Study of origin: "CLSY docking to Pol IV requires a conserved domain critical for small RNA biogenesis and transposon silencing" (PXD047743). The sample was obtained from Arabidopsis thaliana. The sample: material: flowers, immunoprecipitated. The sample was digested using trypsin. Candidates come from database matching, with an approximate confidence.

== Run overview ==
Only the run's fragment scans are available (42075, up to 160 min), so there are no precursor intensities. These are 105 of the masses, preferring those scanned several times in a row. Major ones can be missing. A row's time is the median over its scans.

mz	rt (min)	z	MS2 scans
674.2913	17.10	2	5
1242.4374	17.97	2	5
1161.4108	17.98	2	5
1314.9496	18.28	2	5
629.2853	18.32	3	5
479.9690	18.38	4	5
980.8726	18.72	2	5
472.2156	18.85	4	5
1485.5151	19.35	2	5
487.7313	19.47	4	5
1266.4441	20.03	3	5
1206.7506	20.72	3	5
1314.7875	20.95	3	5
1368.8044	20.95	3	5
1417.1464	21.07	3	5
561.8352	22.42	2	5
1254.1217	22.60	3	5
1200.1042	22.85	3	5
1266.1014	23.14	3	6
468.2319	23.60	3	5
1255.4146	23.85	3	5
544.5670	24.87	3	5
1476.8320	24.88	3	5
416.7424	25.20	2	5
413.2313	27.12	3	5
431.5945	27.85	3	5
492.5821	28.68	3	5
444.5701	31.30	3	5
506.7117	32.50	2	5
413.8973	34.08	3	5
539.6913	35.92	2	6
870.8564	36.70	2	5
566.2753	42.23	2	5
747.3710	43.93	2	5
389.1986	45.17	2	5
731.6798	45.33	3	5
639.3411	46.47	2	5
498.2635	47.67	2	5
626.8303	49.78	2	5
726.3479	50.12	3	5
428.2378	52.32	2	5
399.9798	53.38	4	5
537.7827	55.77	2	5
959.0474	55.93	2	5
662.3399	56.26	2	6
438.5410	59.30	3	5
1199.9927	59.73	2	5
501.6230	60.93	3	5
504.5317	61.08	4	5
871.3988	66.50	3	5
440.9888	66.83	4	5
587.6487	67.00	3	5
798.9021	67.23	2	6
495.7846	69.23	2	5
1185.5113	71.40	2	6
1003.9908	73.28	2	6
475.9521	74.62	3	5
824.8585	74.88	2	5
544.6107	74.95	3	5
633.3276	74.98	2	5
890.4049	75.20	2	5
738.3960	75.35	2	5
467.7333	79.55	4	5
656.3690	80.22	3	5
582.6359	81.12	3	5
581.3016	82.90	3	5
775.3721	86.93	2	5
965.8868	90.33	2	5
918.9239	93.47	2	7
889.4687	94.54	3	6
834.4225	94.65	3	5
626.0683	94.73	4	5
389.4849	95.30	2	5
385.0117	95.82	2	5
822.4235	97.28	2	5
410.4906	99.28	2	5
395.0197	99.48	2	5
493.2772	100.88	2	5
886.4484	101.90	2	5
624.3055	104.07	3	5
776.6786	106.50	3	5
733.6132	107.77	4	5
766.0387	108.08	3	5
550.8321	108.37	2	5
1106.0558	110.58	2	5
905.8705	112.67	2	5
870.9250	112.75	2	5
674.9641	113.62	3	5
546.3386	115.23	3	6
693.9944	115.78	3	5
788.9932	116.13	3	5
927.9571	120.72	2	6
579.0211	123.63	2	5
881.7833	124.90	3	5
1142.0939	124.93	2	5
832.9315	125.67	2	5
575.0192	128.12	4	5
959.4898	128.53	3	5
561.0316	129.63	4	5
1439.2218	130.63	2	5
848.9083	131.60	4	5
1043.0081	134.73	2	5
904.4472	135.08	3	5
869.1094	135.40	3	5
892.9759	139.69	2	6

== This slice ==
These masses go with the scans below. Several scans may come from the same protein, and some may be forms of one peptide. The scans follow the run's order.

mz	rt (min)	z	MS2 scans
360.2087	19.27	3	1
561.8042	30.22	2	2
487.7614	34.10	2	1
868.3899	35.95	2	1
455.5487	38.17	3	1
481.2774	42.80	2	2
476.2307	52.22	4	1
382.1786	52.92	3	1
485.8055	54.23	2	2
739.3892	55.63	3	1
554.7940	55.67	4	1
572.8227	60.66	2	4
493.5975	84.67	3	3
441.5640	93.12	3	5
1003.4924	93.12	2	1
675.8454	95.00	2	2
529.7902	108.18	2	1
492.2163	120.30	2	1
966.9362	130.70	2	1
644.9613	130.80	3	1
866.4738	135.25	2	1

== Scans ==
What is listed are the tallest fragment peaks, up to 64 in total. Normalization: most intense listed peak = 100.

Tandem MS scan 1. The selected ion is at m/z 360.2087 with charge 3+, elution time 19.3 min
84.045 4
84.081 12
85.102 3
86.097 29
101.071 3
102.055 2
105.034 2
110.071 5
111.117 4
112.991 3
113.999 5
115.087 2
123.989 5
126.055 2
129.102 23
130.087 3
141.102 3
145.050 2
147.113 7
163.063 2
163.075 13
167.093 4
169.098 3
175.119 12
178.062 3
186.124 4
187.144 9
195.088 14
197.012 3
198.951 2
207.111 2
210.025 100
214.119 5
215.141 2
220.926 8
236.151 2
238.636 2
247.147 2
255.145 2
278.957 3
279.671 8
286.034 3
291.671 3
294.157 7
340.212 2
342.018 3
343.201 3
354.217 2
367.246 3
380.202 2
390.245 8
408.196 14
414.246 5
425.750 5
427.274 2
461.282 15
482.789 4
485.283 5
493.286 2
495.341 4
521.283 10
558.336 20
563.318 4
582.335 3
Peak identities:
imm. L/I: 86.097
y5: 558.336
y4: 461.282
b2: 195.088
b4: 408.196
imm. K-NH3: 84.081
y1: 175.119
b5: 521.283
y3: 390.245
y5++: 279.671
b3: 294.157
imm. H: 110.071
a2: 167.093
a5: 493.286
a4: 380.202
First choice: GHVNLPASKR (almost certain, 99%)

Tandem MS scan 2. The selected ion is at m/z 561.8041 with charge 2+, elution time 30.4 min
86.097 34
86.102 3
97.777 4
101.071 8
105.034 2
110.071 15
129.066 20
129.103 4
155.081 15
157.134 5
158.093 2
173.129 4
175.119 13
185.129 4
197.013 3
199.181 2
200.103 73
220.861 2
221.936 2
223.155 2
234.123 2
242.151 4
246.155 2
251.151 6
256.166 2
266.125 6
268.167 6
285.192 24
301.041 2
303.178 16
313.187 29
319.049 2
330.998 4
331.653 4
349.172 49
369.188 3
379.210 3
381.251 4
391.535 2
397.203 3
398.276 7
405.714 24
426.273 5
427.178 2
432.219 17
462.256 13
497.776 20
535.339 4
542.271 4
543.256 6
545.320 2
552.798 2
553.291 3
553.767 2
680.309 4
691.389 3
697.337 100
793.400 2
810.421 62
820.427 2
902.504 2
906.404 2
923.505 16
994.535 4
Peak identities:
y6: 697.337
b3: 200.103
y7: 810.421
y6++: 349.172
imm. L/I: 86.097
b4: 313.187
a4: 285.192
y7++: 405.714
y9++: 497.776
b2: 129.066
y4: 432.219
y8: 923.505
y3: 303.178
imm. H: 110.071
y8++: 462.256
y1: 175.119
a2: 101.071
a5: 398.276
LH internal: 251.151
y5-NH3: 543.256
HQ internal: 266.125
AL-CO internal: 157.134
b5: 426.273
AL internal: 185.129
y9: 994.535
y6-NH3: 680.309
y5-H2O: 542.271
b7: 691.389
y7-NH3++: 397.203
LHQ internal: 379.210
precursor-NH3++: 553.291
y1-NH3: 158.093
y7-NH3: 793.400
AAL internal: 256.166
precursor-H2O++: 552.798
b8: 820.427
LH-CO internal: 223.155
b6-H2O: 545.320
y2: 246.155
First choice: GAALLHQEGAR (almost certain, 99%)

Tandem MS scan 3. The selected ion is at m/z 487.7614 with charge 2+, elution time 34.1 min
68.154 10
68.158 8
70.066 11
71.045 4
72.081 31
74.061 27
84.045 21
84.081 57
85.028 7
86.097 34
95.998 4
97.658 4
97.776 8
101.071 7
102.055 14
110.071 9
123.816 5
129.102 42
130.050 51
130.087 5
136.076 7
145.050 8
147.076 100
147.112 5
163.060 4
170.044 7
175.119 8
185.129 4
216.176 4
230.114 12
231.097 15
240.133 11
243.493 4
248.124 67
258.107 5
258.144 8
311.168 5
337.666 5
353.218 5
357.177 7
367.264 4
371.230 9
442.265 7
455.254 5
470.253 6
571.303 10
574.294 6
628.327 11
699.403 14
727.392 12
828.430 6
Peak identities:
y1: 147.076
y2: 248.124
imm. K-NH3: 84.081
y1-NH3: 130.050
imm. L/I: 86.097
imm. V: 72.081
imm. T: 74.061
imm. E-H2O: 84.045
y2-NH3: 231.097
a7: 699.403
imm. E: 102.055
y2-H2O: 230.114
b7: 727.392
b2-H2O: 240.133
b6: 628.327
b5: 571.303
b3: 371.230
b2: 258.144
AEGV internal: 357.177
imm. Q: 101.071
b4: 442.265
b8: 828.430
b3-H2O: 353.218
AEG internal: 258.107
IA internal: 185.129
First choice: KEIAEGVTQ (almost certain, 99%)

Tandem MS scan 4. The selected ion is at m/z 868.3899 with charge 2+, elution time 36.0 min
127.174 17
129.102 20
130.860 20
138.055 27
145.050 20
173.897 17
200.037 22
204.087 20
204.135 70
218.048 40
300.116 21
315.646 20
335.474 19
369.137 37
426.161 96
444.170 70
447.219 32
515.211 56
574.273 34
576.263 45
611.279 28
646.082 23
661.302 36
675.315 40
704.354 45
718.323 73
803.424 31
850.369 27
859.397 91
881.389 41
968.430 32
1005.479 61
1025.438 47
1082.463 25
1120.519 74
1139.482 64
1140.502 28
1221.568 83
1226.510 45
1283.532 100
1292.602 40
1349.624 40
Peak identities:
b5-H2O: 426.161
y11: 1221.568
y10: 1120.519
y2: 204.135
b5: 444.170
y9: 1005.479
b6: 515.211
y6: 704.354
y5: 576.263
y12: 1292.602
y13++: 675.315
y13: 1349.624
b4-H2O: 369.137
y4: 447.219
y7: 803.424
y11++: 611.279
b3: 300.116
y1-H2O: 129.102
First choice: [-17.0265]-QTSSGATDSDVKENEGK (highly likely, 90%)

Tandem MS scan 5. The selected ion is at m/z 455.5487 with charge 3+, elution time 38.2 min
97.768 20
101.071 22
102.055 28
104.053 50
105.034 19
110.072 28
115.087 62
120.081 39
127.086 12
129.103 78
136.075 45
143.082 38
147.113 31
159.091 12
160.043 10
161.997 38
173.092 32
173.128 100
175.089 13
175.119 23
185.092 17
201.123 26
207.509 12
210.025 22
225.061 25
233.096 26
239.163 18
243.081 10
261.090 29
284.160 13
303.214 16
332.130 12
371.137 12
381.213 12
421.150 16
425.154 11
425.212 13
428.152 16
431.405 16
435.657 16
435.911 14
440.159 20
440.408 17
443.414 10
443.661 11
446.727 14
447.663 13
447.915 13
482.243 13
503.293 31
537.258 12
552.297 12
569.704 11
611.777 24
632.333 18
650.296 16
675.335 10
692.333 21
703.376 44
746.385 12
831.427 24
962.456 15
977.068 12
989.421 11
Peak identities:
y1-H2O: 129.103
a2: 115.087
imm. M: 104.053
y6: 703.376
b2: 143.082
y1: 147.113
y4: 503.293
imm. E: 102.055
y10++: 611.777
y7: 831.427
imm. Q: 101.071
y5: 632.333
y2: 303.214
y8: 962.456
y9-H2O++: 537.258
AME internal: 332.130
First choice: AAMEMQAEAERK (almost certain, 99%)

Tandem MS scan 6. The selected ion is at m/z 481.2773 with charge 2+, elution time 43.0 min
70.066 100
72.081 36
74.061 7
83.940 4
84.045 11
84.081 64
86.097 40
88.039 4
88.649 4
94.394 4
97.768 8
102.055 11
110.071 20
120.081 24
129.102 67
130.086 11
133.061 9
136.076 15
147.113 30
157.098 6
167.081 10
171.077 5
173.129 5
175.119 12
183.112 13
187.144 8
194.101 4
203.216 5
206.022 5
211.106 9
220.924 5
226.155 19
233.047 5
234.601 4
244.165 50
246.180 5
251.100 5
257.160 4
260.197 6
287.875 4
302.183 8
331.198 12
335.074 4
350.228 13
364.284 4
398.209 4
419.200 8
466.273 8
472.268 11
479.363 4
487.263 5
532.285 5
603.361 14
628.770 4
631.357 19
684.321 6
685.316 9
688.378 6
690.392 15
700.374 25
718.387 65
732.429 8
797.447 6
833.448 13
Peak identities:
imm. P: 70.066
y1-H2O: 129.102
b6: 718.387
imm. K-NH3: 84.081
y2: 244.165
imm. L/I: 86.097
imm. V: 72.081
y1: 147.113
b6-H2O: 700.374
imm. F: 120.081
b5: 631.357
y2-H2O: 226.155
a6: 690.392
a5: 603.361
y6++: 350.228
y3: 331.198
precursor-H2O++: 472.268
y1-NH3: 130.086
b3: 419.200
y7-NH3: 797.447
b4: 532.285
imm. D: 88.039
First choice: FDRLVSPK (highly likely, 90%)

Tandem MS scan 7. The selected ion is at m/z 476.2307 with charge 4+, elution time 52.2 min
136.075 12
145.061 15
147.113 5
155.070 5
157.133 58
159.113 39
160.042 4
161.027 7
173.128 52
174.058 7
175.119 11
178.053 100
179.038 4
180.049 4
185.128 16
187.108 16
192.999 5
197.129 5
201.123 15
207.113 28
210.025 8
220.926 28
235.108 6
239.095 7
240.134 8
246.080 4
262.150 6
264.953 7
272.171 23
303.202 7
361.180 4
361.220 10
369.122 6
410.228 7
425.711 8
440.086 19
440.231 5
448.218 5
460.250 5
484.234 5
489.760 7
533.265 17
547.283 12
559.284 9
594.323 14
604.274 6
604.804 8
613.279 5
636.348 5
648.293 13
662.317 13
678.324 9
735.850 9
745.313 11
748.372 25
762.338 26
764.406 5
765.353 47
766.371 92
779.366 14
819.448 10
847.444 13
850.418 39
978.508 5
Peak identities:
y8: 850.418
y2: 272.171
b2: 145.061
y14++: 779.366
y12++: 662.317
y1: 175.119
y6-H2O: 678.324
y13++: 735.850
y5: 559.284
y11++: 604.804
y8++: 425.711
y9++: 489.760
y9: 978.508
y4-H2O: 440.231
First choice: SGSISFDTEKPGHTGEPR (almost certain, 99%)

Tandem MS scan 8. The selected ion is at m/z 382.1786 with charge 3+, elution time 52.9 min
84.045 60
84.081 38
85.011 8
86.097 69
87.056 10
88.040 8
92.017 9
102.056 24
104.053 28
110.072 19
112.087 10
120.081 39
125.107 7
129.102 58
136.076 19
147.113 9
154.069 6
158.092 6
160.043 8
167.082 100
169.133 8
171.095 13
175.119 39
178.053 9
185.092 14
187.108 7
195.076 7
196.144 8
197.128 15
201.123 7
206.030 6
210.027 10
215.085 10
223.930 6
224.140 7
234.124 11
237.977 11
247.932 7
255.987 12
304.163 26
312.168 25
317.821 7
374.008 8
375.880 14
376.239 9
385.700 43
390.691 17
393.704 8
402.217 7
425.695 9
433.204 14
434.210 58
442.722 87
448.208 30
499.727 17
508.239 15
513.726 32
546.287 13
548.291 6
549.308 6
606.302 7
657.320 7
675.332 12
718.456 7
Peak identities:
y6++: 442.722
imm. E-H2O: 84.045
y6-NH3++: 434.210
y5++: 385.700
imm. F: 120.081
y1: 175.119
imm. M: 104.053
y2: 304.163
y4++: 312.168
a1: 102.056
imm. Y: 136.076
y7-NH3++: 499.727
y7++: 508.239
imm. R-NH3: 112.087
imm. N: 87.056
y4-NH3: 606.302
y1-NH3: 158.092
First choice: EMNFYRER (almost certain, 98%)

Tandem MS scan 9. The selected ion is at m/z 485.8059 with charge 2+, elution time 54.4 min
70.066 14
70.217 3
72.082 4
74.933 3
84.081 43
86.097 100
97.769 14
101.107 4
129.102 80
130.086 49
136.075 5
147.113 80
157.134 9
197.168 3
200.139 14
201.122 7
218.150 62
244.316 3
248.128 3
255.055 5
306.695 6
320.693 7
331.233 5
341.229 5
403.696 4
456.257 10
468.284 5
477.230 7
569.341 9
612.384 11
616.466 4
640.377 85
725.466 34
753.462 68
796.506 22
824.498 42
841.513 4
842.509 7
Peak identities:
imm. L/I: 86.097
b6: 640.377
y1: 147.113
y1-H2O: 129.102
b7: 753.462
y2: 218.150
y1-NH3: 130.086
imm. K-NH3: 84.081
b8: 824.498
a7: 725.466
a8: 796.506
y2-H2O: 200.139
a6: 612.384
b4: 456.257
b5: 569.341
a2: 157.134
b6++: 320.693
y2-NH3: 201.122
b3: 341.229
y3: 331.233
imm. K: 101.107
First choice: ALRDLAIAK (almost certain, 99%)

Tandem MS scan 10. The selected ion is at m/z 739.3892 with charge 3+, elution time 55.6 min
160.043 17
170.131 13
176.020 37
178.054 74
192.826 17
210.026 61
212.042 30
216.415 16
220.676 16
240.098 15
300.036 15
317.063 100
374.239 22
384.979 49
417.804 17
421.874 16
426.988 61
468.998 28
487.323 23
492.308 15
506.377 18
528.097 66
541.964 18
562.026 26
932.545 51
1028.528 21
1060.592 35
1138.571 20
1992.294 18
Peak identities:
y9: 932.545
y10: 1060.592
y4: 487.323
y3: 374.239
b9-H2O: 1138.571
First choice: KKQEEEQQQQGSSTLINLK (about even, 60%)

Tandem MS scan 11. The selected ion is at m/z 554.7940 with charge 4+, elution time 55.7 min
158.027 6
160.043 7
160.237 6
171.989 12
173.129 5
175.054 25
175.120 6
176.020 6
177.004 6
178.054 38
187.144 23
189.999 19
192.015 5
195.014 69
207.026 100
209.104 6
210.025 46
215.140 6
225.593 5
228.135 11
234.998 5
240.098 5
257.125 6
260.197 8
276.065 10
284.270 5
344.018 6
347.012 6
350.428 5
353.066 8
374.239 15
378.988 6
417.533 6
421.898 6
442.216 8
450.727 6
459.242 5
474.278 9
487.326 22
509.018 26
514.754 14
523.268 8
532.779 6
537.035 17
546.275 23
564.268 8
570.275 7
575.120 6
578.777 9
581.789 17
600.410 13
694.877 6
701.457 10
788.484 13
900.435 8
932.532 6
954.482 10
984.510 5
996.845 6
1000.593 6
Peak identities:
y4: 487.326
y3: 374.239
b8++: 514.754
y5: 600.410
y7: 788.484
y6: 701.457
b9++: 578.777
b7: 900.435
b7-NH3++: 442.216
y2: 260.197
b9-NH3++: 570.275
y9: 932.532
b7++: 450.727
First choice: KKQEEEQQQQGSSTLINLK (almost certain, 99%)

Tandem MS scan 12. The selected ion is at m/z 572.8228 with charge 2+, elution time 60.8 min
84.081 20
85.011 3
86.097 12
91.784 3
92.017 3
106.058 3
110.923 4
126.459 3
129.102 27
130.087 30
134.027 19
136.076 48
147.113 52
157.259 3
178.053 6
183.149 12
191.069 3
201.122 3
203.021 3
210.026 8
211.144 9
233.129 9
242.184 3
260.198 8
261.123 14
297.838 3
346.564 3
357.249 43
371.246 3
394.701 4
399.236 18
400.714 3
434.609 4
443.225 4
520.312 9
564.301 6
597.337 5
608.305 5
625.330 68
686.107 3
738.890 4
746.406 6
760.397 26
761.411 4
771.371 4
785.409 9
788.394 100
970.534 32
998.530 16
Peak identities:
b6: 788.394
b5: 625.330
y1: 147.113
imm. Y: 136.076
y3: 357.249
a8: 970.534
y1-NH3: 130.087
y1-H2O: 129.102
a6: 760.397
imm. K-NH3: 84.081
b3: 399.236
b8: 998.530
YP internal: 261.123
imm. L/I: 86.097
PL-CO internal: 183.149
YP-CO internal: 233.129
y4: 520.312
PL internal: 211.144
y2: 260.198
y6: 746.406
b5-NH3: 608.305
a5: 597.337
b6-NH3: 771.371
b6++: 394.701
b7++: 443.225
First choice: RLEPEYPLK (almost certain, 99%)

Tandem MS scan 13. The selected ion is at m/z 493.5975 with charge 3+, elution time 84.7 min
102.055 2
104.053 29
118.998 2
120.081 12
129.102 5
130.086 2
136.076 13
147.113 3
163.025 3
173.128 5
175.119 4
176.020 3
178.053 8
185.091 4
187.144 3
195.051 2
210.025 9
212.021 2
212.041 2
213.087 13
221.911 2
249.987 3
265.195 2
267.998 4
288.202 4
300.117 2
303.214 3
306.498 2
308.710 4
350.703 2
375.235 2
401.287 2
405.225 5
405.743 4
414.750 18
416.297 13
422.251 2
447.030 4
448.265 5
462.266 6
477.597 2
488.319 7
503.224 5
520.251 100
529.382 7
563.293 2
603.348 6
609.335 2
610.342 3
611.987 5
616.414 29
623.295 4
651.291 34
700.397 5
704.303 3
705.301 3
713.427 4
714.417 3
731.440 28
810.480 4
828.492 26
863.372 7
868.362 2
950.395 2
Peak identities:
b4: 520.251
b5: 651.291
y5: 616.414
imm. M: 104.053
y6: 731.440
y7: 828.492
y7++: 414.750
PD internal: 213.087
y3: 416.297
imm. F: 120.081
b7: 863.372
y4: 529.382
b3: 405.225
y1-H2O: 129.102
b4-NH3: 503.224
y5++: 308.710
y7-H2O++: 405.743
y7-H2O: 810.480
PD-CO internal: 185.091
a5: 623.295
y6-H2O: 713.427
y2: 303.214
y1: 147.113
y6-NH3: 714.417
b8: 950.395
y4++: 265.195
y1-NH3: 130.086
PDS internal: 300.117
First choice: RTFDMPDSLIRK (almost certain, 99%)

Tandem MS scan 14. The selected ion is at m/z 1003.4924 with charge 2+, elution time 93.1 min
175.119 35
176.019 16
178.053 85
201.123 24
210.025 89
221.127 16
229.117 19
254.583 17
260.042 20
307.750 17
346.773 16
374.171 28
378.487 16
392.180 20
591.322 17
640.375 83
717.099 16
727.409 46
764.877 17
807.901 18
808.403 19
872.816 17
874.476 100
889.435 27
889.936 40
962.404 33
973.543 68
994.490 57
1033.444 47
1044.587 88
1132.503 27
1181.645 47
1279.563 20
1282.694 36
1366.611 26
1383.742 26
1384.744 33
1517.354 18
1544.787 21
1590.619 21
Peak identities:
y8: 874.476
y10: 1044.587
y6: 640.375
y9: 973.543
precursor-H2O++: 994.490
b9: 1033.444
y11: 1181.645
y7: 727.409
y16++ iso1: 889.936
y12: 1282.694
y1: 175.119
b8: 962.404
y13 iso1: 1384.744
b3-H2O: 374.171
y16++: 889.435
b10: 1132.503
y13: 1383.742
b12: 1366.611
a2: 201.123
b3: 392.180
b11: 1279.563
y15++ iso1: 808.403
b2: 229.117
y15++: 807.901
y11++: 591.322
First choice: EVYAC[+57.0215]TTHAVFSPPAISR (almost certain, 99%)

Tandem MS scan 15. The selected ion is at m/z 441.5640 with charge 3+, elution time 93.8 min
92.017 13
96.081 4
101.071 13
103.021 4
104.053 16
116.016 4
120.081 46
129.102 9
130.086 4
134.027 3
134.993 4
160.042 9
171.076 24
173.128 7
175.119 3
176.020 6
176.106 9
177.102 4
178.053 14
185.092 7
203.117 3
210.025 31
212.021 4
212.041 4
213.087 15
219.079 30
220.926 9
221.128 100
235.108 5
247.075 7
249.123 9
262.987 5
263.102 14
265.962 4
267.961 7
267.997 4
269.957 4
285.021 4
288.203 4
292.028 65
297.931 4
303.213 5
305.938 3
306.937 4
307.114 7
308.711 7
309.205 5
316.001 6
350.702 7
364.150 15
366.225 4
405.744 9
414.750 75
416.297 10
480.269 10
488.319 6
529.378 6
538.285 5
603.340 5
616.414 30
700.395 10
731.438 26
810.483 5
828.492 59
Relative to scan 13, the neutral mass is about 156.10 Da lighter. The peaks in common include that scan's y2, y3, y4, y5, y5++, y6, y7 and y7++. Shifted by that mass: that scan's b3 to 249.123 (b2 here), b4 to 364.150 (b3 here).
Peak identities:
a2: 221.128
y7++: 414.750
y7: 828.492
imm. F: 120.081
DM-CO internal: 219.079
y5: 616.414
y6: 731.438
imm. M: 104.053
b3: 364.150
PD internal: 213.087
FD internal: 263.102
y3: 416.297
y8++: 480.269
y1-H2O: 129.102
y7-H2O++: 405.744
b2: 249.123
y5++: 308.711
DM internal: 247.075
PD-CO internal: 185.092
y4: 529.378
y2: 303.213
FD-CO internal: 235.108
y7-H2O: 810.483
y6++: 366.225
y1-NH3: 130.086
First choice: TFDMPDSLIRK (almost certain, 99%)

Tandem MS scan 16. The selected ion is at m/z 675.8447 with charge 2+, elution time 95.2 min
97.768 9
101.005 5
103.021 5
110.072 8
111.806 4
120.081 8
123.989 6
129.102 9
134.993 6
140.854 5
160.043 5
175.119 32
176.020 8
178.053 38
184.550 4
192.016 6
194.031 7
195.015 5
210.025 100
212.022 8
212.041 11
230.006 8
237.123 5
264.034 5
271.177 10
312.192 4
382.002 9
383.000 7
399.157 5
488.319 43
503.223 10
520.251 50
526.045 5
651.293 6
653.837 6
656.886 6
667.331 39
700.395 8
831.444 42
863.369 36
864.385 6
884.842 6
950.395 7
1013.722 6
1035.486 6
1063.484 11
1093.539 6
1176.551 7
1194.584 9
Relative to scan 13, this peptide measures about 128.10 Da lighter. Shared peaks include that scan's b4, b5, b7 and b8. Shifted by that mass: that scan's y2 to 175.119 (y1 here), y5 to 488.319 (y4 here), y7 to 700.395 (y6 here).
Peak identities:
b4: 520.251
y4: 488.319
y7: 831.444
precursor-NH3++: 667.331
b7: 863.369
y1: 175.119
b9: 1063.484
y2-NH3: 271.177
b4-NH3: 503.223
y10: 1194.584
y6: 700.395
imm. F: 120.081
b8: 950.395
b10: 1176.551
y9: 1093.539
b5: 651.293
a9: 1035.486
First choice: RTFDMPDSLIR (almost certain, 99%)

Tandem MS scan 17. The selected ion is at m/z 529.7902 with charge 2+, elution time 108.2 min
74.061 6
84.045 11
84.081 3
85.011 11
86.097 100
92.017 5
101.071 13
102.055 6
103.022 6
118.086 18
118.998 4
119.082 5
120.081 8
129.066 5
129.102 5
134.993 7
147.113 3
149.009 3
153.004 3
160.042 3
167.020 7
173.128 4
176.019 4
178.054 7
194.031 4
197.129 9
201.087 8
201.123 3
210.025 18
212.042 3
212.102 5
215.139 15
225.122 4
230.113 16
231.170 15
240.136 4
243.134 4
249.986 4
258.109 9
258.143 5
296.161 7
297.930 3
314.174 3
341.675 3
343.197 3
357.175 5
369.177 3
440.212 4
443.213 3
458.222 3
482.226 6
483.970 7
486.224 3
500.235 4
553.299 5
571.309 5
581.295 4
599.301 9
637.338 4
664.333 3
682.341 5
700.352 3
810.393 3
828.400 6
Peak identities:
imm. L/I: 86.097
y1: 118.086
TQ internal: 230.113
a2: 215.139
y2: 231.170
imm. Q: 101.071
imm. E-H2O: 84.045
AEG internal: 258.109
b6: 599.301
AE internal: 201.087
b3-H2O: 296.161
b5-H2O: 482.226
imm. T: 74.061
a1: 102.055
AEGV internal: 357.175
b7-H2O: 682.341
TQ-H2O internal: 212.102
a6: 571.309
GVT internal: 258.143
b5: 500.235
VT-CO internal: 173.128
b2: 243.134
b2-H2O: 225.122
b6-H2O: 581.295
GVT-H2O internal: 240.136
VT internal: 201.123
b8-H2O: 810.393
b4: 443.213
b3: 314.174
b7: 700.352
TQI internal: 343.197
First choice: EIAEGVTQIV (almost certain, 99%)

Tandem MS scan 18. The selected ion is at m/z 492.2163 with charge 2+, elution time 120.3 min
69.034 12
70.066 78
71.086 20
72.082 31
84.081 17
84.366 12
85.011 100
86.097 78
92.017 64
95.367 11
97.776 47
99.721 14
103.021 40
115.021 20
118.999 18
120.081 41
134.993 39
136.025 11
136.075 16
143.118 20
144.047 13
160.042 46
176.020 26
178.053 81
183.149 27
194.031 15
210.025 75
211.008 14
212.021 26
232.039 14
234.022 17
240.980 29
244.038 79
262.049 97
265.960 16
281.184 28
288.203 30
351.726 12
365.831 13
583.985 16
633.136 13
Peak identities: none
First choice: unidentified

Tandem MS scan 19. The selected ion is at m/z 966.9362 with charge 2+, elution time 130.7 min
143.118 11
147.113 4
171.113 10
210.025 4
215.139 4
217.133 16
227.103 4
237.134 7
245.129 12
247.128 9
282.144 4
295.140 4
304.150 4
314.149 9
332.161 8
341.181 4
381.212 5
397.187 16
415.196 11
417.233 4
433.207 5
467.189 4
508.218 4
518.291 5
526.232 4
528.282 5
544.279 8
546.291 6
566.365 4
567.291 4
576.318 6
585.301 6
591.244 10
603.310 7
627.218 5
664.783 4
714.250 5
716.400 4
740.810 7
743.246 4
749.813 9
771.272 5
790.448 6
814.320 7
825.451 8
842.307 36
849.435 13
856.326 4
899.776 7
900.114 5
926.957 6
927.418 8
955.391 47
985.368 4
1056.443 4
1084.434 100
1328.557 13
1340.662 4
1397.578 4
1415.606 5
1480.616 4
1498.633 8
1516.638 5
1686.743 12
Peak identities:
b10: 1084.434
b9: 955.391
b8: 842.307
PF-CO internal: 217.133
y8: 849.435
b12: 1328.557
PF internal: 245.129
b16: 1686.743
LG-CO internal: 143.118
b11++: 591.244
LG internal: 171.113
PFS-H2O internal: 314.149
b14-H2O++: 749.813
y2: 247.128
PFS internal: 332.161
b14-H2O: 1498.633
PFSTLG internal: 603.310
b2: 237.134
PFSTL internal: 546.291
b14: 1516.638
b7: 771.272
PFST internal: 433.207
b6: 714.250
b5: 627.218
y4: 417.233
y3: 304.150
TL internal: 215.139
b12++: 664.783
EP internal: 227.103
b13-H2O: 1397.578
b4: 467.189
a10: 1056.443
First choice: VHDDC[+57.0215]SGAIEPFSTLGID (almost certain, 99%)

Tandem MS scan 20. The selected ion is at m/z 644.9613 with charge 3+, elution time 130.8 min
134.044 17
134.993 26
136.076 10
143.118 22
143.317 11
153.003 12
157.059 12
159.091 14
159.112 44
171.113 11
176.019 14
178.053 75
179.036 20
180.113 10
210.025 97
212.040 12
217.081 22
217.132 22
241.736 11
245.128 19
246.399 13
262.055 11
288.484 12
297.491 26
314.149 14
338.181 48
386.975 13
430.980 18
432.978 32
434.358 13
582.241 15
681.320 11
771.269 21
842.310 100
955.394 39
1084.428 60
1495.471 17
The same neutral mass as scan 19, at another charge and at about the same time. Shared peaks include scan 19's b7, b8, b9 and b10.
Peak identities:
b8: 842.310
b10: 1084.428
b9: 955.394
b7: 771.269
y1: 134.044
b11-H2O++: 582.241
First choice: VHDDC[+57.0215]SGAIEPFSTLGID (highly likely, 90%)

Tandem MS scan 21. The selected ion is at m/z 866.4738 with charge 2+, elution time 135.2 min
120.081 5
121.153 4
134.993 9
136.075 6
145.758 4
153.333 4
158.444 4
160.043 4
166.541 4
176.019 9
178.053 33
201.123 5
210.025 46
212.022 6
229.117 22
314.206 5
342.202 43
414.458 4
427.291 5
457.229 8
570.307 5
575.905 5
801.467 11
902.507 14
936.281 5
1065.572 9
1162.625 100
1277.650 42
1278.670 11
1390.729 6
Peak identities:
y10: 1162.625
b3: 342.202
y11: 1277.650
b2: 229.117
y8: 902.507
y7: 801.467
y9: 1065.572
DLID internal: 457.229
imm. Y: 136.075
y12: 1390.729
a3: 314.206
a2: 201.123
b5: 570.307
First choice: LDLIDPYTCTPLIVR (almost certain, 99%)

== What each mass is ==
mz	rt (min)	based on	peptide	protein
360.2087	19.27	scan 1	GHVNLPASKR	QUA3
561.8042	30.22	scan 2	GAALLHQEGAR	PRS5 (or a close relative)
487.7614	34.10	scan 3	KEIAEGVTQ	BAG7
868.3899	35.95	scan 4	[-17.0265]-QTSSGATDSDVKENEGK	hypothetical protein (A0A7G2EYD8)
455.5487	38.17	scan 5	AAMEMQAEAERK	hypothetical protein (A0A7G2F177)
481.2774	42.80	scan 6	FDRLVSPK	BAG7
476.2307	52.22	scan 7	SGSISFDTEKPGHTGEPR	hypothetical protein (A0A7G2F177)
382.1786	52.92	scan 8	EMNFYRER	QUA3
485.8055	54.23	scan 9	ALRDLAIAK	BAG7
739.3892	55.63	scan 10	KKQEEEQQQQGSSTLINLK (uncertain)	hypothetical protein (A0A7G2EYD8), if the peptide is right
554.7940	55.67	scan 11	KKQEEEQQQQGSSTLINLK	hypothetical protein (A0A7G2EYD8)
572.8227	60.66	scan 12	RLEPEYPLK	BAG7
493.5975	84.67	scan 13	RTFDMPDSLIRK	BAG7
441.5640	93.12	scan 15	TFDMPDSLIRK	BAG7
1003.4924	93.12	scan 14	EVYAC[+57.0215]TTHAVFSPPAISR	PRS5
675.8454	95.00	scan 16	RTFDMPDSLIR	BAG7
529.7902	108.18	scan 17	EIAEGVTQIV	BAG7
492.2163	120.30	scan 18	unlabelled	-
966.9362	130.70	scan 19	VHDDC[+57.0215]SGAIEPFSTLGID	PRS5
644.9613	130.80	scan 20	VHDDC[+57.0215]SGAIEPFSTLGID	PRS5
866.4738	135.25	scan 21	LDLIDPYTCTPLIVR	BAG7

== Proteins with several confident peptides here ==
- Scans 1 and 8: 2 peptides of Probable pectin methyltransferase QUA3 (QUA3, Q93W95). These scans cover residues 2-11 and 106-113 of its 600 residues.
- Scans 2, 14, 19 and 20: 3 peptides of Ribose-phosphate pyrophosphokinase 5, chloroplastic (PRS5, O64888). These scans cover residues 307-335 and 377-394 of its 394 residues. 1 of the peptides could also come from a close relative.
- Scans 3, 6, 9, 12, 13, 15, 16, 17 and 21: 9 peptides of BAG family molecular chaperone regulator 7 (BAG7, Q9LVA0). These scans cover residues 7-21, 82-90, 103-110, 327-335 and 417-438 of its 446 residues.
- Scans 4 and 11: 2 peptides of hypothetical protein (At4g18070, A0A7G2EYD8). These scans cover residues 13-31 and 189-205 of its 262 residues. Scan 10 may belong here too.
- Scans 5 and 7: 2 peptides of hypothetical protein (AT9943_LOCUS16861, A0A7G2F177). These scans cover residues 213-224 and 383-400 of its 589 residues.